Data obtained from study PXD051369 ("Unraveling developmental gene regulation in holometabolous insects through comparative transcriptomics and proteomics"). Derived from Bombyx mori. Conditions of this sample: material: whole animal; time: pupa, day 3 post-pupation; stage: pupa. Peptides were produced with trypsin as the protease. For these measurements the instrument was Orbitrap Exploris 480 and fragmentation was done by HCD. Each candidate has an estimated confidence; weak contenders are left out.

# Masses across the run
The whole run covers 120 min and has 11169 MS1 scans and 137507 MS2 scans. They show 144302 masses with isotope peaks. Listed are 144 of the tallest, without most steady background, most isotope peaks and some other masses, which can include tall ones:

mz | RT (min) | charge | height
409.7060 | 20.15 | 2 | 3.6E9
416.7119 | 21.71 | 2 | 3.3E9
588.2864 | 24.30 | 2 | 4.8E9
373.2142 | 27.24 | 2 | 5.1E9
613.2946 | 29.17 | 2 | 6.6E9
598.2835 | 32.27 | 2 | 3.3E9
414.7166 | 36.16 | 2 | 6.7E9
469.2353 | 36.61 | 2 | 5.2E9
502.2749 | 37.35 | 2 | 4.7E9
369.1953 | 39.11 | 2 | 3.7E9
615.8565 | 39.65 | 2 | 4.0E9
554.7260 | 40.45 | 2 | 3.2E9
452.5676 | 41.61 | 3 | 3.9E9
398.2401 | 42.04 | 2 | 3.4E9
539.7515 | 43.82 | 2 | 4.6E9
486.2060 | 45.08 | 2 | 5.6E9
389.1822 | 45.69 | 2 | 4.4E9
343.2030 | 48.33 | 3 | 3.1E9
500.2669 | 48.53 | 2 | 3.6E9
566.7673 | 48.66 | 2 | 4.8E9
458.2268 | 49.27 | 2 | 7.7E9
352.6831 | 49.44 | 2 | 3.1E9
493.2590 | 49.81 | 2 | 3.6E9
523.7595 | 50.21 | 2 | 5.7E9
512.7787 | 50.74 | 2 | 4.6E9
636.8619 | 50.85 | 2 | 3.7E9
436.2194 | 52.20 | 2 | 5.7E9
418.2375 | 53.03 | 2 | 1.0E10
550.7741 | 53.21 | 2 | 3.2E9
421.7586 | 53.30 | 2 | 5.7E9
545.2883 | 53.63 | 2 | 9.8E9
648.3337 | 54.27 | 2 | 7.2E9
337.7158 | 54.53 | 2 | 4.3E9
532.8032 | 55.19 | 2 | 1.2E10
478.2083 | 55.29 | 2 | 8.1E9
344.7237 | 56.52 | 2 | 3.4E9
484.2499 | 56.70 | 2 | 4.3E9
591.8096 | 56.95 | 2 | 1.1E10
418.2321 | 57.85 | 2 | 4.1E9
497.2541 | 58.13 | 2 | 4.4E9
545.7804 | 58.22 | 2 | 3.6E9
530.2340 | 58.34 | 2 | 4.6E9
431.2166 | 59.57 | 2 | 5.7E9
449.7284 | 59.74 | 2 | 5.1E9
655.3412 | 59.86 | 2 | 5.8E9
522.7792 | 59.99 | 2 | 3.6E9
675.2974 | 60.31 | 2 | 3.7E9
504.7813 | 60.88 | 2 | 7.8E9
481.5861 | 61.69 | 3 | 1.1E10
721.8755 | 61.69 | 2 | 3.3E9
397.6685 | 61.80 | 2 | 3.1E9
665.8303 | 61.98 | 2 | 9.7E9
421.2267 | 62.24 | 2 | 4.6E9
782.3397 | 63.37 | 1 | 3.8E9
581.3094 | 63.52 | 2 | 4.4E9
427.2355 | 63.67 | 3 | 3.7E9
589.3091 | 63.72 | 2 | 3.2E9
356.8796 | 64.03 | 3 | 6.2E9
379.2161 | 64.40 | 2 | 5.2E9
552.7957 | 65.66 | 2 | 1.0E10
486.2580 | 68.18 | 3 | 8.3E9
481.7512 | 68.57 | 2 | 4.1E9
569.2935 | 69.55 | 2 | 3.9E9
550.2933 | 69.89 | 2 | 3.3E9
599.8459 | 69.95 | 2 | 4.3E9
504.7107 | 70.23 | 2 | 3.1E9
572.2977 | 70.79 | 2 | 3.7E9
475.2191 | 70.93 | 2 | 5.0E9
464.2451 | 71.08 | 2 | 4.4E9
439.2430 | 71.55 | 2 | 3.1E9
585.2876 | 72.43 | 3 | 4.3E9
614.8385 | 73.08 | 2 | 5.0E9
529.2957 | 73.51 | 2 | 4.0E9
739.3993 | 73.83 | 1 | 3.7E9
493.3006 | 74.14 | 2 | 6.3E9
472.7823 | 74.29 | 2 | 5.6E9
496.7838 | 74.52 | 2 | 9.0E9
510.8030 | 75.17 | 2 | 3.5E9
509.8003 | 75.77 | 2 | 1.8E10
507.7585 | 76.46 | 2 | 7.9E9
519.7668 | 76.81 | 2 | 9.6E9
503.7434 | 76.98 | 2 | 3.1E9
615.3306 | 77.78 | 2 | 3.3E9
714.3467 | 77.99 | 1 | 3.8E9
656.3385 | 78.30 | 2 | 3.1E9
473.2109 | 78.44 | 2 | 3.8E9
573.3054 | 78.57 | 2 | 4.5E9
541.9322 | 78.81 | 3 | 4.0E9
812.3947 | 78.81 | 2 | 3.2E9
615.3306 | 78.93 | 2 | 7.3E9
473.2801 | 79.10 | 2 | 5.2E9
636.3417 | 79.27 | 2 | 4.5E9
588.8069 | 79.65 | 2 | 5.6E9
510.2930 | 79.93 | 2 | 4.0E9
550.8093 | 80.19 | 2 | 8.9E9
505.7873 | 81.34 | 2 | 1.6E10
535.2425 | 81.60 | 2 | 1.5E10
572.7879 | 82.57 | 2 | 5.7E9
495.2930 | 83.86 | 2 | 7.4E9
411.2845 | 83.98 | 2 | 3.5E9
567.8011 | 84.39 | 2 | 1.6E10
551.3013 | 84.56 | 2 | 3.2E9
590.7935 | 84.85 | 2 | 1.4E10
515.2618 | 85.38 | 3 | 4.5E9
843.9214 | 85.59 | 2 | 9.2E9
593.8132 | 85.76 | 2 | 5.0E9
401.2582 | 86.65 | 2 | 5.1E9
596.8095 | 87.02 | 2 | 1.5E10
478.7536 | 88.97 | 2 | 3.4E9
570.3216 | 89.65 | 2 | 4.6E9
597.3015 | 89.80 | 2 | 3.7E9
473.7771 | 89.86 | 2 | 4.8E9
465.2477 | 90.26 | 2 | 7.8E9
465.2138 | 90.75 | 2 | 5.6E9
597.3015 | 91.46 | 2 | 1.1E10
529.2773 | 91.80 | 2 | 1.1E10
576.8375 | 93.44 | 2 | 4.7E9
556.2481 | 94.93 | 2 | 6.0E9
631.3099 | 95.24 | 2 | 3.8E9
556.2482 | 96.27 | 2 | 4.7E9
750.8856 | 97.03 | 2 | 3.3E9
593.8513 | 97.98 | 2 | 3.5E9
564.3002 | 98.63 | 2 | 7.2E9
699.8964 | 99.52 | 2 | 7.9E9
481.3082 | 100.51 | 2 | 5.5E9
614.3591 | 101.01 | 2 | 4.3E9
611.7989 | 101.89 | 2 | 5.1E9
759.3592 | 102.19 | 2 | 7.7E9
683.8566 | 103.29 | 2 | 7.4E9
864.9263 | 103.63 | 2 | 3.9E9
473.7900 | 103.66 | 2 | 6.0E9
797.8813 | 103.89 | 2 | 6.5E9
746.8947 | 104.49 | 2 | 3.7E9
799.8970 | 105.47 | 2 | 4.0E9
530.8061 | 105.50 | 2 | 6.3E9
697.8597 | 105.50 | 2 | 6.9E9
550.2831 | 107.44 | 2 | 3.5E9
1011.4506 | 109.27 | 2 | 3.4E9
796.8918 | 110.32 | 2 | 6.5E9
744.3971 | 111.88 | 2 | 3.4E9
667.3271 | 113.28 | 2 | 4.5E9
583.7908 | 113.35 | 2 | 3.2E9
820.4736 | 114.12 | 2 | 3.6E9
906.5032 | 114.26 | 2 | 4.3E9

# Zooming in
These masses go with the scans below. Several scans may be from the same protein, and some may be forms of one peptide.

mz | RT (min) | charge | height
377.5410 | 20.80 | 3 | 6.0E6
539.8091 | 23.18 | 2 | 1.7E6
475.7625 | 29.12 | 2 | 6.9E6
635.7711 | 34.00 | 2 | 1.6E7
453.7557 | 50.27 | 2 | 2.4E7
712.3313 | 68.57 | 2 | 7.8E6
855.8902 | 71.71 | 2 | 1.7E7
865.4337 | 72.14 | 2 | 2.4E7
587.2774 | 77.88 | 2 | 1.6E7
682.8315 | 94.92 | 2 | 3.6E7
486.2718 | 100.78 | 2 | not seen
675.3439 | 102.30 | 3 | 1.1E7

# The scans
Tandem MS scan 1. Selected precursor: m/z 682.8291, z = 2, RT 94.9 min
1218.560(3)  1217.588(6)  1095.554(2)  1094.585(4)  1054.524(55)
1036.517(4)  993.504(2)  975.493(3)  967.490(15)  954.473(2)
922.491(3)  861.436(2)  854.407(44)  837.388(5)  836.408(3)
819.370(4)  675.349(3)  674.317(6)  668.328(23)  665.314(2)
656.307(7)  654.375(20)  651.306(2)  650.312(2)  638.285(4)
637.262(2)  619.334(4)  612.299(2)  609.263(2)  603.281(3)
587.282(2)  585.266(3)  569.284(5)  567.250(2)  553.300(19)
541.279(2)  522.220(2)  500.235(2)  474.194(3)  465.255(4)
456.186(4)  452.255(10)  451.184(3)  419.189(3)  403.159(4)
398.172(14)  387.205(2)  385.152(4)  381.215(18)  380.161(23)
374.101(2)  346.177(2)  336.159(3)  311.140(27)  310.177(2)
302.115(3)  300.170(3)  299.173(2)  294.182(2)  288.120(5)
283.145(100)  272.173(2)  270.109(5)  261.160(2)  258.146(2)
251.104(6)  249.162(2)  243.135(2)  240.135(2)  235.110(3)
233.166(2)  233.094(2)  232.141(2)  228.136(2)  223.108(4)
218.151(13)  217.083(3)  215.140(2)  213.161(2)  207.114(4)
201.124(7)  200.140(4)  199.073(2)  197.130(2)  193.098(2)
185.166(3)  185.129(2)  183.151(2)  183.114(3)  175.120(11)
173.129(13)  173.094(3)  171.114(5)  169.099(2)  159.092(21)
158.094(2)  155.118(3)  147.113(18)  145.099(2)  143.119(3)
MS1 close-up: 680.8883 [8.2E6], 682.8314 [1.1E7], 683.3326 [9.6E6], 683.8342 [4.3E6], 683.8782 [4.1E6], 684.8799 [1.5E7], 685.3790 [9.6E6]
Interpretation: FYSLWDTAYAK
P(correct): 0.99
From: dolichyl-diphosphooligosaccharide--protein glycotransferase (A0A8R2G8H7)
Fragment ions: 145.099 is internal-TA-CO | 147.113 is y1 | 159.092 is immonium W | 173.094 is internal-TA | 199.073 is internal-DT-H2O | 200.140 is y2-H2O | 201.124 is y2-NH3 | 207.114 is internal-AY-CO | 217.083 is internal-DT | 218.151 is y2 | 223.108 is internal-YS-CO | 233.094 is internal-YS-H2O | 235.110 is internal-AY | 251.104 is internal-YS | 270.109 is internal-DTA-H2O | 283.145 is a2 | 288.120 is internal-DTA | 300.170 is internal-LW | 302.115 is internal-WD | 311.140 is b2 | 336.159 is internal-TAY | 380.161 is b3-H2O | 381.215 is y3 | 385.152 is internal-WDT-H2O | 387.205 is internal-SLW | 398.172 is b3 | 403.159 is internal-WDT | 419.189 is y7-NH3++ | 451.184 is internal-DTAY | 452.255 is y4 | 553.300 is y5 | 650.312 is y6-H2O | 651.306 is y6-NH3 | 668.328 is y6 | 674.317 is prec-NH3++ | 837.388 is y7-NH3 | 854.407 is y7 | 967.490 is y8 | 1036.517 is y9-H2O | 1054.524 is y9 | 1217.588 is y10 | 1218.560 is b10

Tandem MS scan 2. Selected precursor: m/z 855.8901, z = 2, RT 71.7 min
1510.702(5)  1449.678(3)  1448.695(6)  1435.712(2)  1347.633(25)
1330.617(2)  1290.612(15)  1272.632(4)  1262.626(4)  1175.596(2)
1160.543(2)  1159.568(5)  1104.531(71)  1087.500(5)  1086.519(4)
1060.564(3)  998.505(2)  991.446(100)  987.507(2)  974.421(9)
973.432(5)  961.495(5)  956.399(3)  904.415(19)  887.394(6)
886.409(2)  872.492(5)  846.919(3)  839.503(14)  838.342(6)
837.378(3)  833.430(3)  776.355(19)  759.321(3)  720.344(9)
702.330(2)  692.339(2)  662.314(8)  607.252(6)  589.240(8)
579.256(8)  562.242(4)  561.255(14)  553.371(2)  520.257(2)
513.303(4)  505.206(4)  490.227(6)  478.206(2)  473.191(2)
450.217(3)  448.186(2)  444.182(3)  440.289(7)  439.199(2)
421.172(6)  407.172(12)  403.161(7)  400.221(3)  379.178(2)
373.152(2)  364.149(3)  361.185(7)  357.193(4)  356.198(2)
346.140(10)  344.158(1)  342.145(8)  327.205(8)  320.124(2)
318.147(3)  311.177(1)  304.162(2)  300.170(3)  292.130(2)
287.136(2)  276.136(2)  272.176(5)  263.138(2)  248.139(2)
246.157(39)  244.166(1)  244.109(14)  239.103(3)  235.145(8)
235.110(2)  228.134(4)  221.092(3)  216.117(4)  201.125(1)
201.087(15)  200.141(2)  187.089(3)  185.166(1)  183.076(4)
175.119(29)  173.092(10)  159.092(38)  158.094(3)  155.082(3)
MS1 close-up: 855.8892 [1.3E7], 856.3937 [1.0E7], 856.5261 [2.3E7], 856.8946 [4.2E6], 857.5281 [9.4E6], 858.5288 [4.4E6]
Interpretation: EAYGWLSQNTAEDAR
P(correct): 0.99
From: dolichyl-diphosphooligosaccharide--protein glycotransferase (A0A8R2G8H7)
Fragment ions: 158.094 is y1-NH3 | 159.092 is immonium W | 173.092 is a2 | 175.119 is y1 | 183.076 is b2-H2O | 201.087 is b2 | 201.125 is internal-LS | 221.092 is internal-YG | 235.110 is internal-AY | 244.109 is internal-GW | 246.157 is y2 | 272.176 is internal-WL-CO | 287.136 is internal-NTA | 292.130 is internal-AYG | 300.170 is internal-WL | 344.158 is y3-NH3 | 346.140 is b3-H2O | 357.193 is internal-GWL | 361.185 is y3 | 364.149 is b3 | 403.161 is b4-H2O | 407.172 is internal-YGW | 421.172 is b4 | 490.227 is y4 | 520.257 is internal-YGWL | 579.256 is a5 | 589.240 is b5-H2O | 607.252 is b5 | 662.314 is y6 | 692.339 is a6 | 702.330 is b6-H2O | 720.344 is b6 | 776.355 is y7 | 886.409 is y8-H2O | 887.394 is y8-NH3 | 904.415 is y8 | 973.432 is y9-H2O | 974.421 is y9-NH3 | 991.446 is y9 | 1086.519 is y10-H2O | 1087.500 is y10-NH3 | 1104.531 is y10 | 1290.612 is y11 | 1330.617 is y12-NH3 | 1347.633 is y12 | 1510.702 is y13
Apparently also in the isolation window: YVGESDVQISTEIDR/2 at m/z 855.92, with 263.138 is b2 | 961.495 is y8 | 1060.564 is y9 | 1175.596 is y10 | 1262.626 is y11 | 1448.695 is y13

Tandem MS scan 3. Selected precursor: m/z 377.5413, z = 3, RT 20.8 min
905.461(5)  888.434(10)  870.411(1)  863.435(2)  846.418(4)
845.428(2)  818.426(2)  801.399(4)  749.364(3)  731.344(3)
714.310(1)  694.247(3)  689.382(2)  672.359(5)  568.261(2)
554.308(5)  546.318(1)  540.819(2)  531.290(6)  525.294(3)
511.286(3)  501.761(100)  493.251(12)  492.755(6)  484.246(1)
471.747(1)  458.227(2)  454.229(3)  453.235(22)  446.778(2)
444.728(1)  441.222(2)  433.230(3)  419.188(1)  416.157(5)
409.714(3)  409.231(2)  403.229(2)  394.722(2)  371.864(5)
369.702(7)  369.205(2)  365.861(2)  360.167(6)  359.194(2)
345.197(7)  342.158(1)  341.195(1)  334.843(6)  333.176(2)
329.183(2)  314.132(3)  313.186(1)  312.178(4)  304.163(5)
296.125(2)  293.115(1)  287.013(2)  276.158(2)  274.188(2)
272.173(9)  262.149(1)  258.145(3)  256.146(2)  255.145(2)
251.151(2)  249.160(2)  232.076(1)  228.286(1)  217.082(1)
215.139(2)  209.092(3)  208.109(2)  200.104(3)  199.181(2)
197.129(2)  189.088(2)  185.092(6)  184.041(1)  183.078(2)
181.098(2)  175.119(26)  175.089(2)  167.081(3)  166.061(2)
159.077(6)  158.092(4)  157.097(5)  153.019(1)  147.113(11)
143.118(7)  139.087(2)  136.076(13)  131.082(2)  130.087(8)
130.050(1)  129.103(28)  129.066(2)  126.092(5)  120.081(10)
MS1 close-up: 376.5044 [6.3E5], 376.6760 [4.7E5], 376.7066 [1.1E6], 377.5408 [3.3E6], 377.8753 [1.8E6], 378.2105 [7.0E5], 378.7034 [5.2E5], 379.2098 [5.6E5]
Interpretation: KPSEFNRPR
P(correct): 0.99
From: dolichyl-diphosphooligosaccharide--protein glycotransferase (A0A8R2G8H7)
Fragment ions: 120.081 is immonium F | 157.097 is b3++ | 158.092 is y1-NH3 | 167.081 is internal-PS-H2O | 175.119 is y1 | 185.092 is internal-PS | 189.088 is internal-SE-CO | 217.082 is internal-SE | 255.145 is y2-NH3 | 272.173 is y2 | 313.186 is b3 | 334.843 is y8+++ | 345.197 is y5++ | 371.864 is prec-NH3+++ | 409.714 is y6++ | 444.728 is y7-NH3++ | 453.235 is y7++ | 492.755 is y8-H2O++ | 493.251 is y8-NH3++ | 501.761 is y8++ | 525.294 is y4-NH3 | 672.359 is y5-NH3 | 689.382 is y5 | 731.344 is internal-PSEFNR | 801.399 is y6-NH3 | 818.426 is y6 | 888.434 is y7-NH3 | 905.461 is y7

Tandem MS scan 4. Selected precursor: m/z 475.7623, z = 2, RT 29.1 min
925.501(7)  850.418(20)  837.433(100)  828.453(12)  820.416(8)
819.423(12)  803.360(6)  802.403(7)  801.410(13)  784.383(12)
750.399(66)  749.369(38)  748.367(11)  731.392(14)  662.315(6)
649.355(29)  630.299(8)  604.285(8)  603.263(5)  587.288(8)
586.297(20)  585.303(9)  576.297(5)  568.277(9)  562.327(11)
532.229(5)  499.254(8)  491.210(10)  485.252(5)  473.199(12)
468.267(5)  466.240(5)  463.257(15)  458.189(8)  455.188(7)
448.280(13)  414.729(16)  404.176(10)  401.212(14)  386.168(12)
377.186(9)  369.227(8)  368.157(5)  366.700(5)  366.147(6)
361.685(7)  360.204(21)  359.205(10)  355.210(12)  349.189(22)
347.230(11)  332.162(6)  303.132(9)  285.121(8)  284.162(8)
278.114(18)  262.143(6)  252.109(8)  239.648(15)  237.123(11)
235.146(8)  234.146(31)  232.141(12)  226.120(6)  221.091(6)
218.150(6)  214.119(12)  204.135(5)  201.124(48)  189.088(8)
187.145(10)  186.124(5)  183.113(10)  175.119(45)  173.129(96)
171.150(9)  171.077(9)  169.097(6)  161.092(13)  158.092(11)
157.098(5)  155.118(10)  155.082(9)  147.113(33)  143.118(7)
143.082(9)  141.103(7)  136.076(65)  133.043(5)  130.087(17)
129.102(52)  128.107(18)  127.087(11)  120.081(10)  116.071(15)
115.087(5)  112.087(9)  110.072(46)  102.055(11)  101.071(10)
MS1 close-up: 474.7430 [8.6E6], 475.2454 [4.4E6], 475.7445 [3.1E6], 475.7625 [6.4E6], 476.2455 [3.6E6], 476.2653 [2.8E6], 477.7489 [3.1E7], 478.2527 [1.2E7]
Interpretation: ISTSNTISK
P(correct): 0.99
From: dolichyl-diphosphooligosaccharide--protein glycotransferase (A0A8R2G8H7)
Fragment ions: 129.102 is y1-H2O | 130.087 is y1-NH3 | 147.113 is y1 | 173.129 is a2 | 183.113 is b2-H2O | 201.124 is b2 | 234.146 is y2 | 284.162 is b3-H2O | 285.121 is internal-TSN-H2O | 303.132 is internal-TSN | 347.230 is y3 | 366.700 is y7-H2O++ | 404.176 is internal-TSNT | 448.280 is y4 | 562.327 is y5 | 649.355 is y6 | 750.399 is y7 | 819.423 is y8-H2O | 820.416 is y8-NH3 | 837.433 is y8

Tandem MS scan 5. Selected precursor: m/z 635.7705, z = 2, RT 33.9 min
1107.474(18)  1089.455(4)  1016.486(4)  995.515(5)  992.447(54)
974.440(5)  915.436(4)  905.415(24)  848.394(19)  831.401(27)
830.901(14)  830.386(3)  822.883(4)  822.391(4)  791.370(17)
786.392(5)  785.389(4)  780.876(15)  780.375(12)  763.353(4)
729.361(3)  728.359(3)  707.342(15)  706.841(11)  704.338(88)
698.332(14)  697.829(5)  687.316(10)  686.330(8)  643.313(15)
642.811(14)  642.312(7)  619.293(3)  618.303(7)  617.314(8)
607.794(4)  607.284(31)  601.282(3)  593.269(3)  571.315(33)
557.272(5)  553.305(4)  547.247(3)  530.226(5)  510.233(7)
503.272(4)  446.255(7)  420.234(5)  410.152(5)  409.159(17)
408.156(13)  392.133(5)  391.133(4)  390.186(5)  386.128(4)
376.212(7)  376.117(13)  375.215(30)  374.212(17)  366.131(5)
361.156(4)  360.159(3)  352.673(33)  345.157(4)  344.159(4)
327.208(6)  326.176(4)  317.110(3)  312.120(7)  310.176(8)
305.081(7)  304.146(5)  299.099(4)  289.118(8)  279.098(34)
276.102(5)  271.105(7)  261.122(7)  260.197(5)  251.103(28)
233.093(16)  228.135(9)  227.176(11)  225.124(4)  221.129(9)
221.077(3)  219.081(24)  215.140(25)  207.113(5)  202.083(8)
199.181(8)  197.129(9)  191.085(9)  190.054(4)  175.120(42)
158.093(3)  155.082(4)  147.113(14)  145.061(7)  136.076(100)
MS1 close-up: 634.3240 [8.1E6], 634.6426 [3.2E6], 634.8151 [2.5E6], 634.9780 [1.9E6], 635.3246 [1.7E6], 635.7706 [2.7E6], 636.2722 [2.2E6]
Interpretation: YDSGGSPPGYDR
P(correct): 0.99
From: dolichyl-diphosphooligosaccharide--protein glycotransferase (A0A8R2G8H7)
Fragment ions: 136.076 is immonium Y | 145.061 is internal-SG | 155.082 is internal-PG | 158.093 is y1-NH3 | 175.120 is y1 | 202.083 is internal-SGG | 251.103 is a2 | 279.098 is b2 | 317.110 is internal-DSGG | 344.159 is y6-NH3++ | 352.673 is y6++ | 366.131 is b3 | 510.233 is y4 | 530.226 is internal-PPGYD | 607.284 is y5 | 686.330 is y6-H2O | 687.316 is y6-NH3 | 704.338 is y6 | 791.370 is y7 | 830.386 is y8-H2O | 848.394 is y8 | 905.415 is y9 | 974.440 is y10-H2O | 992.447 is y10 | 1089.455 is y11-H2O | 1107.474 is y11

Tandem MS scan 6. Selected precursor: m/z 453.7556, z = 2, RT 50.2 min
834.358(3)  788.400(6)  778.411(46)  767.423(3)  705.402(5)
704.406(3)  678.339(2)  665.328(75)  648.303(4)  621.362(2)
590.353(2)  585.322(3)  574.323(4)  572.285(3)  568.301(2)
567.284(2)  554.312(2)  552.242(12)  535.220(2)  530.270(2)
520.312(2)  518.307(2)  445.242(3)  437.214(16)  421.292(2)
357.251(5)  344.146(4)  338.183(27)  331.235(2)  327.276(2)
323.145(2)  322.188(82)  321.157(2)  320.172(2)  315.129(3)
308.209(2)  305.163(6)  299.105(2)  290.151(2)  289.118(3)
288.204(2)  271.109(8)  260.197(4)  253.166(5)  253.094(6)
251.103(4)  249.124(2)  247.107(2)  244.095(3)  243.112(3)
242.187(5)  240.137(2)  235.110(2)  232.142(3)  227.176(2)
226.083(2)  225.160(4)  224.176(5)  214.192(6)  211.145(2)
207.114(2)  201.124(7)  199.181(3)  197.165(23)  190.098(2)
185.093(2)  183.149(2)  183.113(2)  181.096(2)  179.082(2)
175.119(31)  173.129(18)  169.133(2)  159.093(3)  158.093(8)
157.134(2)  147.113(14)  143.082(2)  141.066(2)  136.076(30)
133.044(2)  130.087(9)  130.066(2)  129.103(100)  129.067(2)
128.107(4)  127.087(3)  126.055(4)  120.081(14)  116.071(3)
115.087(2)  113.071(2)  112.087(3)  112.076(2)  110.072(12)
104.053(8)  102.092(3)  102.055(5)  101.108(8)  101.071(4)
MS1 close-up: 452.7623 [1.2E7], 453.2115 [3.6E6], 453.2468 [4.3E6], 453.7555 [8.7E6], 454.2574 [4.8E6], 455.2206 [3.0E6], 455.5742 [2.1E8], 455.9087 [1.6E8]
Interpretation: KILDDFR
P(correct): 0.99
From: dolichyl-diphosphooligosaccharide--protein glycotransferase (A0A8R2G8H7)
Fragment ions: 101.108 is a1 | 112.087 is immonium R-NH3 | 120.081 is immonium F | 158.093 is y1-NH3 | 175.119 is y1 | 199.181 is internal-IL-CO | 214.192 is a2 | 224.176 is b2-H2O | 225.160 is b2-NH3 | 227.176 is internal-IL | 242.187 is b2 | 305.163 is y2-NH3 | 322.188 is y2 | 327.276 is a3 | 344.146 is internal-LDD | 437.214 is y3 | 445.242 is prec-NH3++ | 535.220 is y4-NH3 | 552.242 is y4 | 568.301 is b5-NH3 | 585.322 is b5 | 648.303 is y5-NH3 | 665.328 is y5 | 778.411 is y6

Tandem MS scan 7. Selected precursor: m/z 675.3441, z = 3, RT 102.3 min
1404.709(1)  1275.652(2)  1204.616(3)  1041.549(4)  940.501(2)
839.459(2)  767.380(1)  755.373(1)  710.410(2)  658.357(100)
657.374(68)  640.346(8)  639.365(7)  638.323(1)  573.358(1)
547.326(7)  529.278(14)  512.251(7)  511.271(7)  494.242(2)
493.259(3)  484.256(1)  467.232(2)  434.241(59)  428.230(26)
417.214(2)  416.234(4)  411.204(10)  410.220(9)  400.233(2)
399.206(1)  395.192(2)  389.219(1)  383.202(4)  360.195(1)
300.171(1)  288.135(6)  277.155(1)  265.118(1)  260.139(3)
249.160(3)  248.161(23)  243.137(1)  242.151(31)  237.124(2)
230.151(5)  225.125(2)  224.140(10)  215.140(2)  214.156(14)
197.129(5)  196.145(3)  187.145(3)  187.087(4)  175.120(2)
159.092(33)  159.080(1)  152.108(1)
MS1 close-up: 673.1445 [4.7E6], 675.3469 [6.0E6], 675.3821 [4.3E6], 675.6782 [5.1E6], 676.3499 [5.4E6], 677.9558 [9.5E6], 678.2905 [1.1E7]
Interpretation: LTYLEEAYTTEHWLVR
P(correct): 0.90
From: dolichyl-diphosphooligosaccharide--protein glycotransferase (A0A8R2G8H7)
Fragment ions: 159.092 is immonium W | 175.120 is y1 | 187.145 is a2 | 197.129 is b2-H2O | 215.140 is b2 | 360.195 is b3-H2O | 573.358 is y4 | 638.323 is y10++ | 710.410 is y5 | 767.380 is y12++ | 839.459 is y6 | 940.501 is y7 | 1041.549 is y8 | 1204.616 is y9 | 1275.652 is y10 | 1404.709 is y11

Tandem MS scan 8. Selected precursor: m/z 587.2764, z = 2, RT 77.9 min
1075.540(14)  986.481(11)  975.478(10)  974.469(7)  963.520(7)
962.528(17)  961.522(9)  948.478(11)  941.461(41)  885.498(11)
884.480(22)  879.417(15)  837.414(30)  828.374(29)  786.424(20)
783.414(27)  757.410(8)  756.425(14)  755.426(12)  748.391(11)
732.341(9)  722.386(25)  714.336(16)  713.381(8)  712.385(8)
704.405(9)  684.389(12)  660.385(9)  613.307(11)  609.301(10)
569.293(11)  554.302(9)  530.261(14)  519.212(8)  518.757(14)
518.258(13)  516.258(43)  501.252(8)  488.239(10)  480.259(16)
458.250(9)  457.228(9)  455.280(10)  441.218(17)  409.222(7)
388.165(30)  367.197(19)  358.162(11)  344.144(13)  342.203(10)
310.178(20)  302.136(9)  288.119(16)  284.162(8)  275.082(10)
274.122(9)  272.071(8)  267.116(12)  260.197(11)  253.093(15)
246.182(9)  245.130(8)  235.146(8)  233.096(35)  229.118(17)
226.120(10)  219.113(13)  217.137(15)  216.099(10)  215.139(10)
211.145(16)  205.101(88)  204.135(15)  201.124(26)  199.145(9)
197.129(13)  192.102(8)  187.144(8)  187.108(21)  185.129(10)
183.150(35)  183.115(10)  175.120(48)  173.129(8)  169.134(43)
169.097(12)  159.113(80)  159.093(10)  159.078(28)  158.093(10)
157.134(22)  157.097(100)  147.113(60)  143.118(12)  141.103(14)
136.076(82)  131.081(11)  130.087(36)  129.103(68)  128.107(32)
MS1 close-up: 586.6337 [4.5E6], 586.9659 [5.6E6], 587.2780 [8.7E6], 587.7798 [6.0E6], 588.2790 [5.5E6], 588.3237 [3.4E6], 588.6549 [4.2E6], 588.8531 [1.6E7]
Interpretation: TMLNC(+57.02)LMYK
P(correct): 0.99
From: dolichyl-diphosphooligosaccharide--protein glycotransferase (A0A8R2G8H7)
Fragment ions: 129.103 is y1-H2O | 130.087 is y1-NH3 | 136.076 is immonium Y | 147.113 is y1 | 205.101 is a2 | 233.096 is b2 | 310.178 is y2 | 388.165 is internal-LNC(+57.02) | 441.218 is y3 | 501.252 is internal-LNC(+57.02)L | 554.302 is y4 | 714.336 is y5 | 828.374 is y6 | 941.461 is y7

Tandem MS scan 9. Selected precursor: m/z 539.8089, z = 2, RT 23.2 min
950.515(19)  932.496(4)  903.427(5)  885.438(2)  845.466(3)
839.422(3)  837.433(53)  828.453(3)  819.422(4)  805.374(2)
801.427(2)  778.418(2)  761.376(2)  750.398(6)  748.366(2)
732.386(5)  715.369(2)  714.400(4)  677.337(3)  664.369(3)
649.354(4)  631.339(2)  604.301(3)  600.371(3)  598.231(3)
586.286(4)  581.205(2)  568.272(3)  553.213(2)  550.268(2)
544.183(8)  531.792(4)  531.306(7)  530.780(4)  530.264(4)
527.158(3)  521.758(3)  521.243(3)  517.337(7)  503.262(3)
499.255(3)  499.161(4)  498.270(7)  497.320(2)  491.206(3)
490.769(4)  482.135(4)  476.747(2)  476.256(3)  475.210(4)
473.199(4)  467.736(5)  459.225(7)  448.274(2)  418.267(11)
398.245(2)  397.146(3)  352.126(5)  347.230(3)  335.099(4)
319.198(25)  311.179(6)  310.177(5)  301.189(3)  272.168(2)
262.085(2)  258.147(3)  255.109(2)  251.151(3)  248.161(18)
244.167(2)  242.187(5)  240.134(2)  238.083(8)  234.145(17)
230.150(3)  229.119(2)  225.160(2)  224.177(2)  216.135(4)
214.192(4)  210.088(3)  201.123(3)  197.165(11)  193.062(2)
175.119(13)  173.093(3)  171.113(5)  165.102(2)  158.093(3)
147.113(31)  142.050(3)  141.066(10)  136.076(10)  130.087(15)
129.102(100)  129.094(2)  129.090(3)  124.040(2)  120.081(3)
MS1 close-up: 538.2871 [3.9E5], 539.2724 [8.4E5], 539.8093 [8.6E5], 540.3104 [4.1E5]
Compared with scan 4, the neutral mass is about 128.09 Da heavier. The peaks in common include scan 4's y1, y2, y3, y4, y6, y7 and y8.
Interpretation: KISTSNTISK
P(correct): 0.99
From: dolichyl-diphosphooligosaccharide--protein glycotransferase (A0A8R2G8H7)
Fragment ions: 129.102 is y1-H2O | 130.087 is y1-NH3 | 147.113 is y1 | 214.192 is a2 | 216.135 is y2-H2O | 224.177 is b2-H2O | 225.160 is b2-NH3 | 234.145 is y2 | 242.187 is b2 | 347.230 is y3 | 448.274 is y4 | 631.339 is b6 | 649.354 is y6 | 715.369 is b7-NH3 | 732.386 is b7 | 750.398 is y7 | 819.422 is y8-H2O | 828.453 is b8-NH3 | 837.433 is y8 | 845.466 is b8 | 932.496 is b9 | 950.515 is y9

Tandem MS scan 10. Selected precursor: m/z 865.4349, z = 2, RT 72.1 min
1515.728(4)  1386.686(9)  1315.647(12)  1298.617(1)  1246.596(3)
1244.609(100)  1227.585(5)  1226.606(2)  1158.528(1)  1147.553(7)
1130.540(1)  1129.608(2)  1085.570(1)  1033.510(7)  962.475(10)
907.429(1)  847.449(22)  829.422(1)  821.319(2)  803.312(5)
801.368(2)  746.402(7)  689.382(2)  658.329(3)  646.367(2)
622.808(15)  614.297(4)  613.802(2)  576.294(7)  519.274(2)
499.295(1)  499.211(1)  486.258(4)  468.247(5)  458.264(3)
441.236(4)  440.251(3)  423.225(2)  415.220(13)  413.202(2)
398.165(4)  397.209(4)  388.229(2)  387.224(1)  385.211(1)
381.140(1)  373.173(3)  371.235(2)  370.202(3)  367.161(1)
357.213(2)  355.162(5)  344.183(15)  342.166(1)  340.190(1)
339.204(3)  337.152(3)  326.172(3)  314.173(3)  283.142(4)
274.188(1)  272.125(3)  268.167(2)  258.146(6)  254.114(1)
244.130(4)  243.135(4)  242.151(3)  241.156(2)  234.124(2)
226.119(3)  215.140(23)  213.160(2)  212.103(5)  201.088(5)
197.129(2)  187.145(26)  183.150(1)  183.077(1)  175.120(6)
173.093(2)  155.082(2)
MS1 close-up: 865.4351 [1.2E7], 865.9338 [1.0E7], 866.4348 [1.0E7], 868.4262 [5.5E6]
Interpretation: TLEAAPNADTGLGMNVR
P(correct): 0.99
From: dolichyl-diphosphooligosaccharide--protein glycotransferase (A0A8R2G8H7)
Fragment ions: 173.093 is internal-EA-CO | 175.120 is y1 | 183.077 is internal-EA-H2O | 187.145 is a2 | 197.129 is b2-H2O | 201.088 is internal-EA | 212.103 is internal-PN | 215.140 is b2 | 243.135 is internal-LE | 254.114 is internal-EAA-H2O | 272.125 is internal-EAA | 274.188 is y2 | 283.142 is internal-APN | 314.173 is internal-LEA | 326.172 is b3-H2O | 344.183 is b3 | 385.211 is internal-LEAA | 387.224 is a4 | 388.229 is y3 | 397.209 is b4-H2O | 398.165 is internal-PNAD | 415.220 is b4 | 458.264 is a5 | 468.247 is b5-H2O | 486.258 is b5 | 519.274 is y4 | 576.294 is y5 | 613.802 is y12-H2O++ | 614.297 is y12-NH3++ | 622.808 is y12++ | 658.329 is y13++ | 689.382 is y6 | 746.402 is y7 | 847.449 is y8 | 962.475 is y9 | 1033.510 is y10 | 1130.540 is y11-NH3 | 1147.553 is y11 | 1226.606 is y12-H2O | 1227.585 is y12-NH3 | 1244.609 is y12 | 1298.617 is y13-NH3 | 1315.647 is y13 | 1386.686 is y14 | 1515.728 is y15

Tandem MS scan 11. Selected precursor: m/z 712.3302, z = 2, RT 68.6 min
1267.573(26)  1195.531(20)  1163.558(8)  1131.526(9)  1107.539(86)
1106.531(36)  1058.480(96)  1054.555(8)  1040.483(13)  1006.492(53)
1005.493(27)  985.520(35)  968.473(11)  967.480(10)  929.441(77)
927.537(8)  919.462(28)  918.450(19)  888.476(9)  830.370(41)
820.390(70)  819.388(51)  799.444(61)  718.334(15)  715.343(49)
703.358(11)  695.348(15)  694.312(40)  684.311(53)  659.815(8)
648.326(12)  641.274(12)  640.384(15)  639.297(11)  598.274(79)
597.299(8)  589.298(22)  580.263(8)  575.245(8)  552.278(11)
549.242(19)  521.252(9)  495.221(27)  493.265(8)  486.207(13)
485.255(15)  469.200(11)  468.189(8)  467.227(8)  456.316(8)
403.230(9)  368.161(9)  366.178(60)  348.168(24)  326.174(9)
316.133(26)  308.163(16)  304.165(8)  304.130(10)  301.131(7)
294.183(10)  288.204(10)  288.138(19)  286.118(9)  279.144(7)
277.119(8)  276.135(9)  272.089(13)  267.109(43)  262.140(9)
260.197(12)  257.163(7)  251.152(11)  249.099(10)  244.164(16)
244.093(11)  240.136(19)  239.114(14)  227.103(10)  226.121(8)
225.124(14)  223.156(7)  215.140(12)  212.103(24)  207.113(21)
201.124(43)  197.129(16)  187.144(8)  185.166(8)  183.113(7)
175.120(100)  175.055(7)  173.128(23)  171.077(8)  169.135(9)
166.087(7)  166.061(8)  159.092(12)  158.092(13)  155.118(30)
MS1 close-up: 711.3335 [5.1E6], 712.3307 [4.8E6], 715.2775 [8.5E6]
Interpretation: DIHEVDYFTER
P(correct): 0.99
From: dolichyl-diphosphooligosaccharide--protein glycotransferase (A0A8R2G8H7)
Fragment ions: 158.092 is y1-NH3 | 175.120 is y1 | 201.124 is a2 | 304.165 is y2 | 348.168 is b3-H2O | 366.178 is b3 | 467.227 is a4 | 495.221 is b4 | 552.278 is y4 | 598.274 is y9++ | 715.343 is y5 | 830.370 is y6 | 929.441 is y7 | 1058.480 is y8 | 1195.531 is y9

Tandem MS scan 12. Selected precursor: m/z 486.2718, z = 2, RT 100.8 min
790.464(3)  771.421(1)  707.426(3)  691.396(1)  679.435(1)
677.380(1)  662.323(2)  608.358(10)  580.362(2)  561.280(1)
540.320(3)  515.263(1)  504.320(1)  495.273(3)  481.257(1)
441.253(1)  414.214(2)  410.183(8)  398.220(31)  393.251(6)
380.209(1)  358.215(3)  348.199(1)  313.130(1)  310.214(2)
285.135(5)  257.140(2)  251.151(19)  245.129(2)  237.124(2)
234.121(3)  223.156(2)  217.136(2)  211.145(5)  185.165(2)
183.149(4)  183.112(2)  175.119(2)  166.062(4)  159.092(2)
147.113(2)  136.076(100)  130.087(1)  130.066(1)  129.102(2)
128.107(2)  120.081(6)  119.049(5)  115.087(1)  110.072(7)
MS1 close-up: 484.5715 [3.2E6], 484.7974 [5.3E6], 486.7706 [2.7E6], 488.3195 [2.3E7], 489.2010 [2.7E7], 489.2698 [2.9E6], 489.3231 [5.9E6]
Interpretation: unknown

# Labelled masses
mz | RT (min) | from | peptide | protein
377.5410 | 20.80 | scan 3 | KPSEFNRPR | dolichyl-diphosphooligosaccharide--protein glycotransferase (A0A8R2G8H7)
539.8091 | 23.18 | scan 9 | KISTSNTISK | dolichyl-diphosphooligosaccharide--protein glycotransferase (A0A8R2G8H7)
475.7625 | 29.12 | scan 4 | ISTSNTISK | dolichyl-diphosphooligosaccharide--protein glycotransferase (A0A8R2G8H7)
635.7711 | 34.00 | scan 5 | YDSGGSPPGYDR | dolichyl-diphosphooligosaccharide--protein glycotransferase (A0A8R2G8H7)
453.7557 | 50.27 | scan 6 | KILDDFR | dolichyl-diphosphooligosaccharide--protein glycotransferase (A0A8R2G8H7)
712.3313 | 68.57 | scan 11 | DIHEVDYFTER | dolichyl-diphosphooligosaccharide--protein glycotransferase (A0A8R2G8H7)
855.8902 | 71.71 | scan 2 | EAYGWLSQNTAEDAR | dolichyl-diphosphooligosaccharide--protein glycotransferase (A0A8R2G8H7)
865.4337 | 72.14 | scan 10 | TLEAAPNADTGLGMNVR | dolichyl-diphosphooligosaccharide--protein glycotransferase (A0A8R2G8H7)
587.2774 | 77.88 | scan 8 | TMLNC(+57.02)LMYK | dolichyl-diphosphooligosaccharide--protein glycotransferase (A0A8R2G8H7)
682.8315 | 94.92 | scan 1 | FYSLWDTAYAK | dolichyl-diphosphooligosaccharide--protein glycotransferase (A0A8R2G8H7)
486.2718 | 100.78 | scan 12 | unknown | -
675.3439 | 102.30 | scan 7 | LTYLEEAYTTEHWLVR | dolichyl-diphosphooligosaccharide--protein glycotransferase (A0A8R2G8H7)

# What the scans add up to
- Scans 1, 2, 3, 4, 5, 6, 7, 8, 9, 10 and 11: 11 peptides of dolichyl-diphosphooligosaccharide--protein glycotransferase (A0A8R2G8H7). These scans cover residues 340-350, 469-485, 528-549, 638-648, 660-668, 674-685, 698-713, 719-727 and 734-743 of its 777 residues.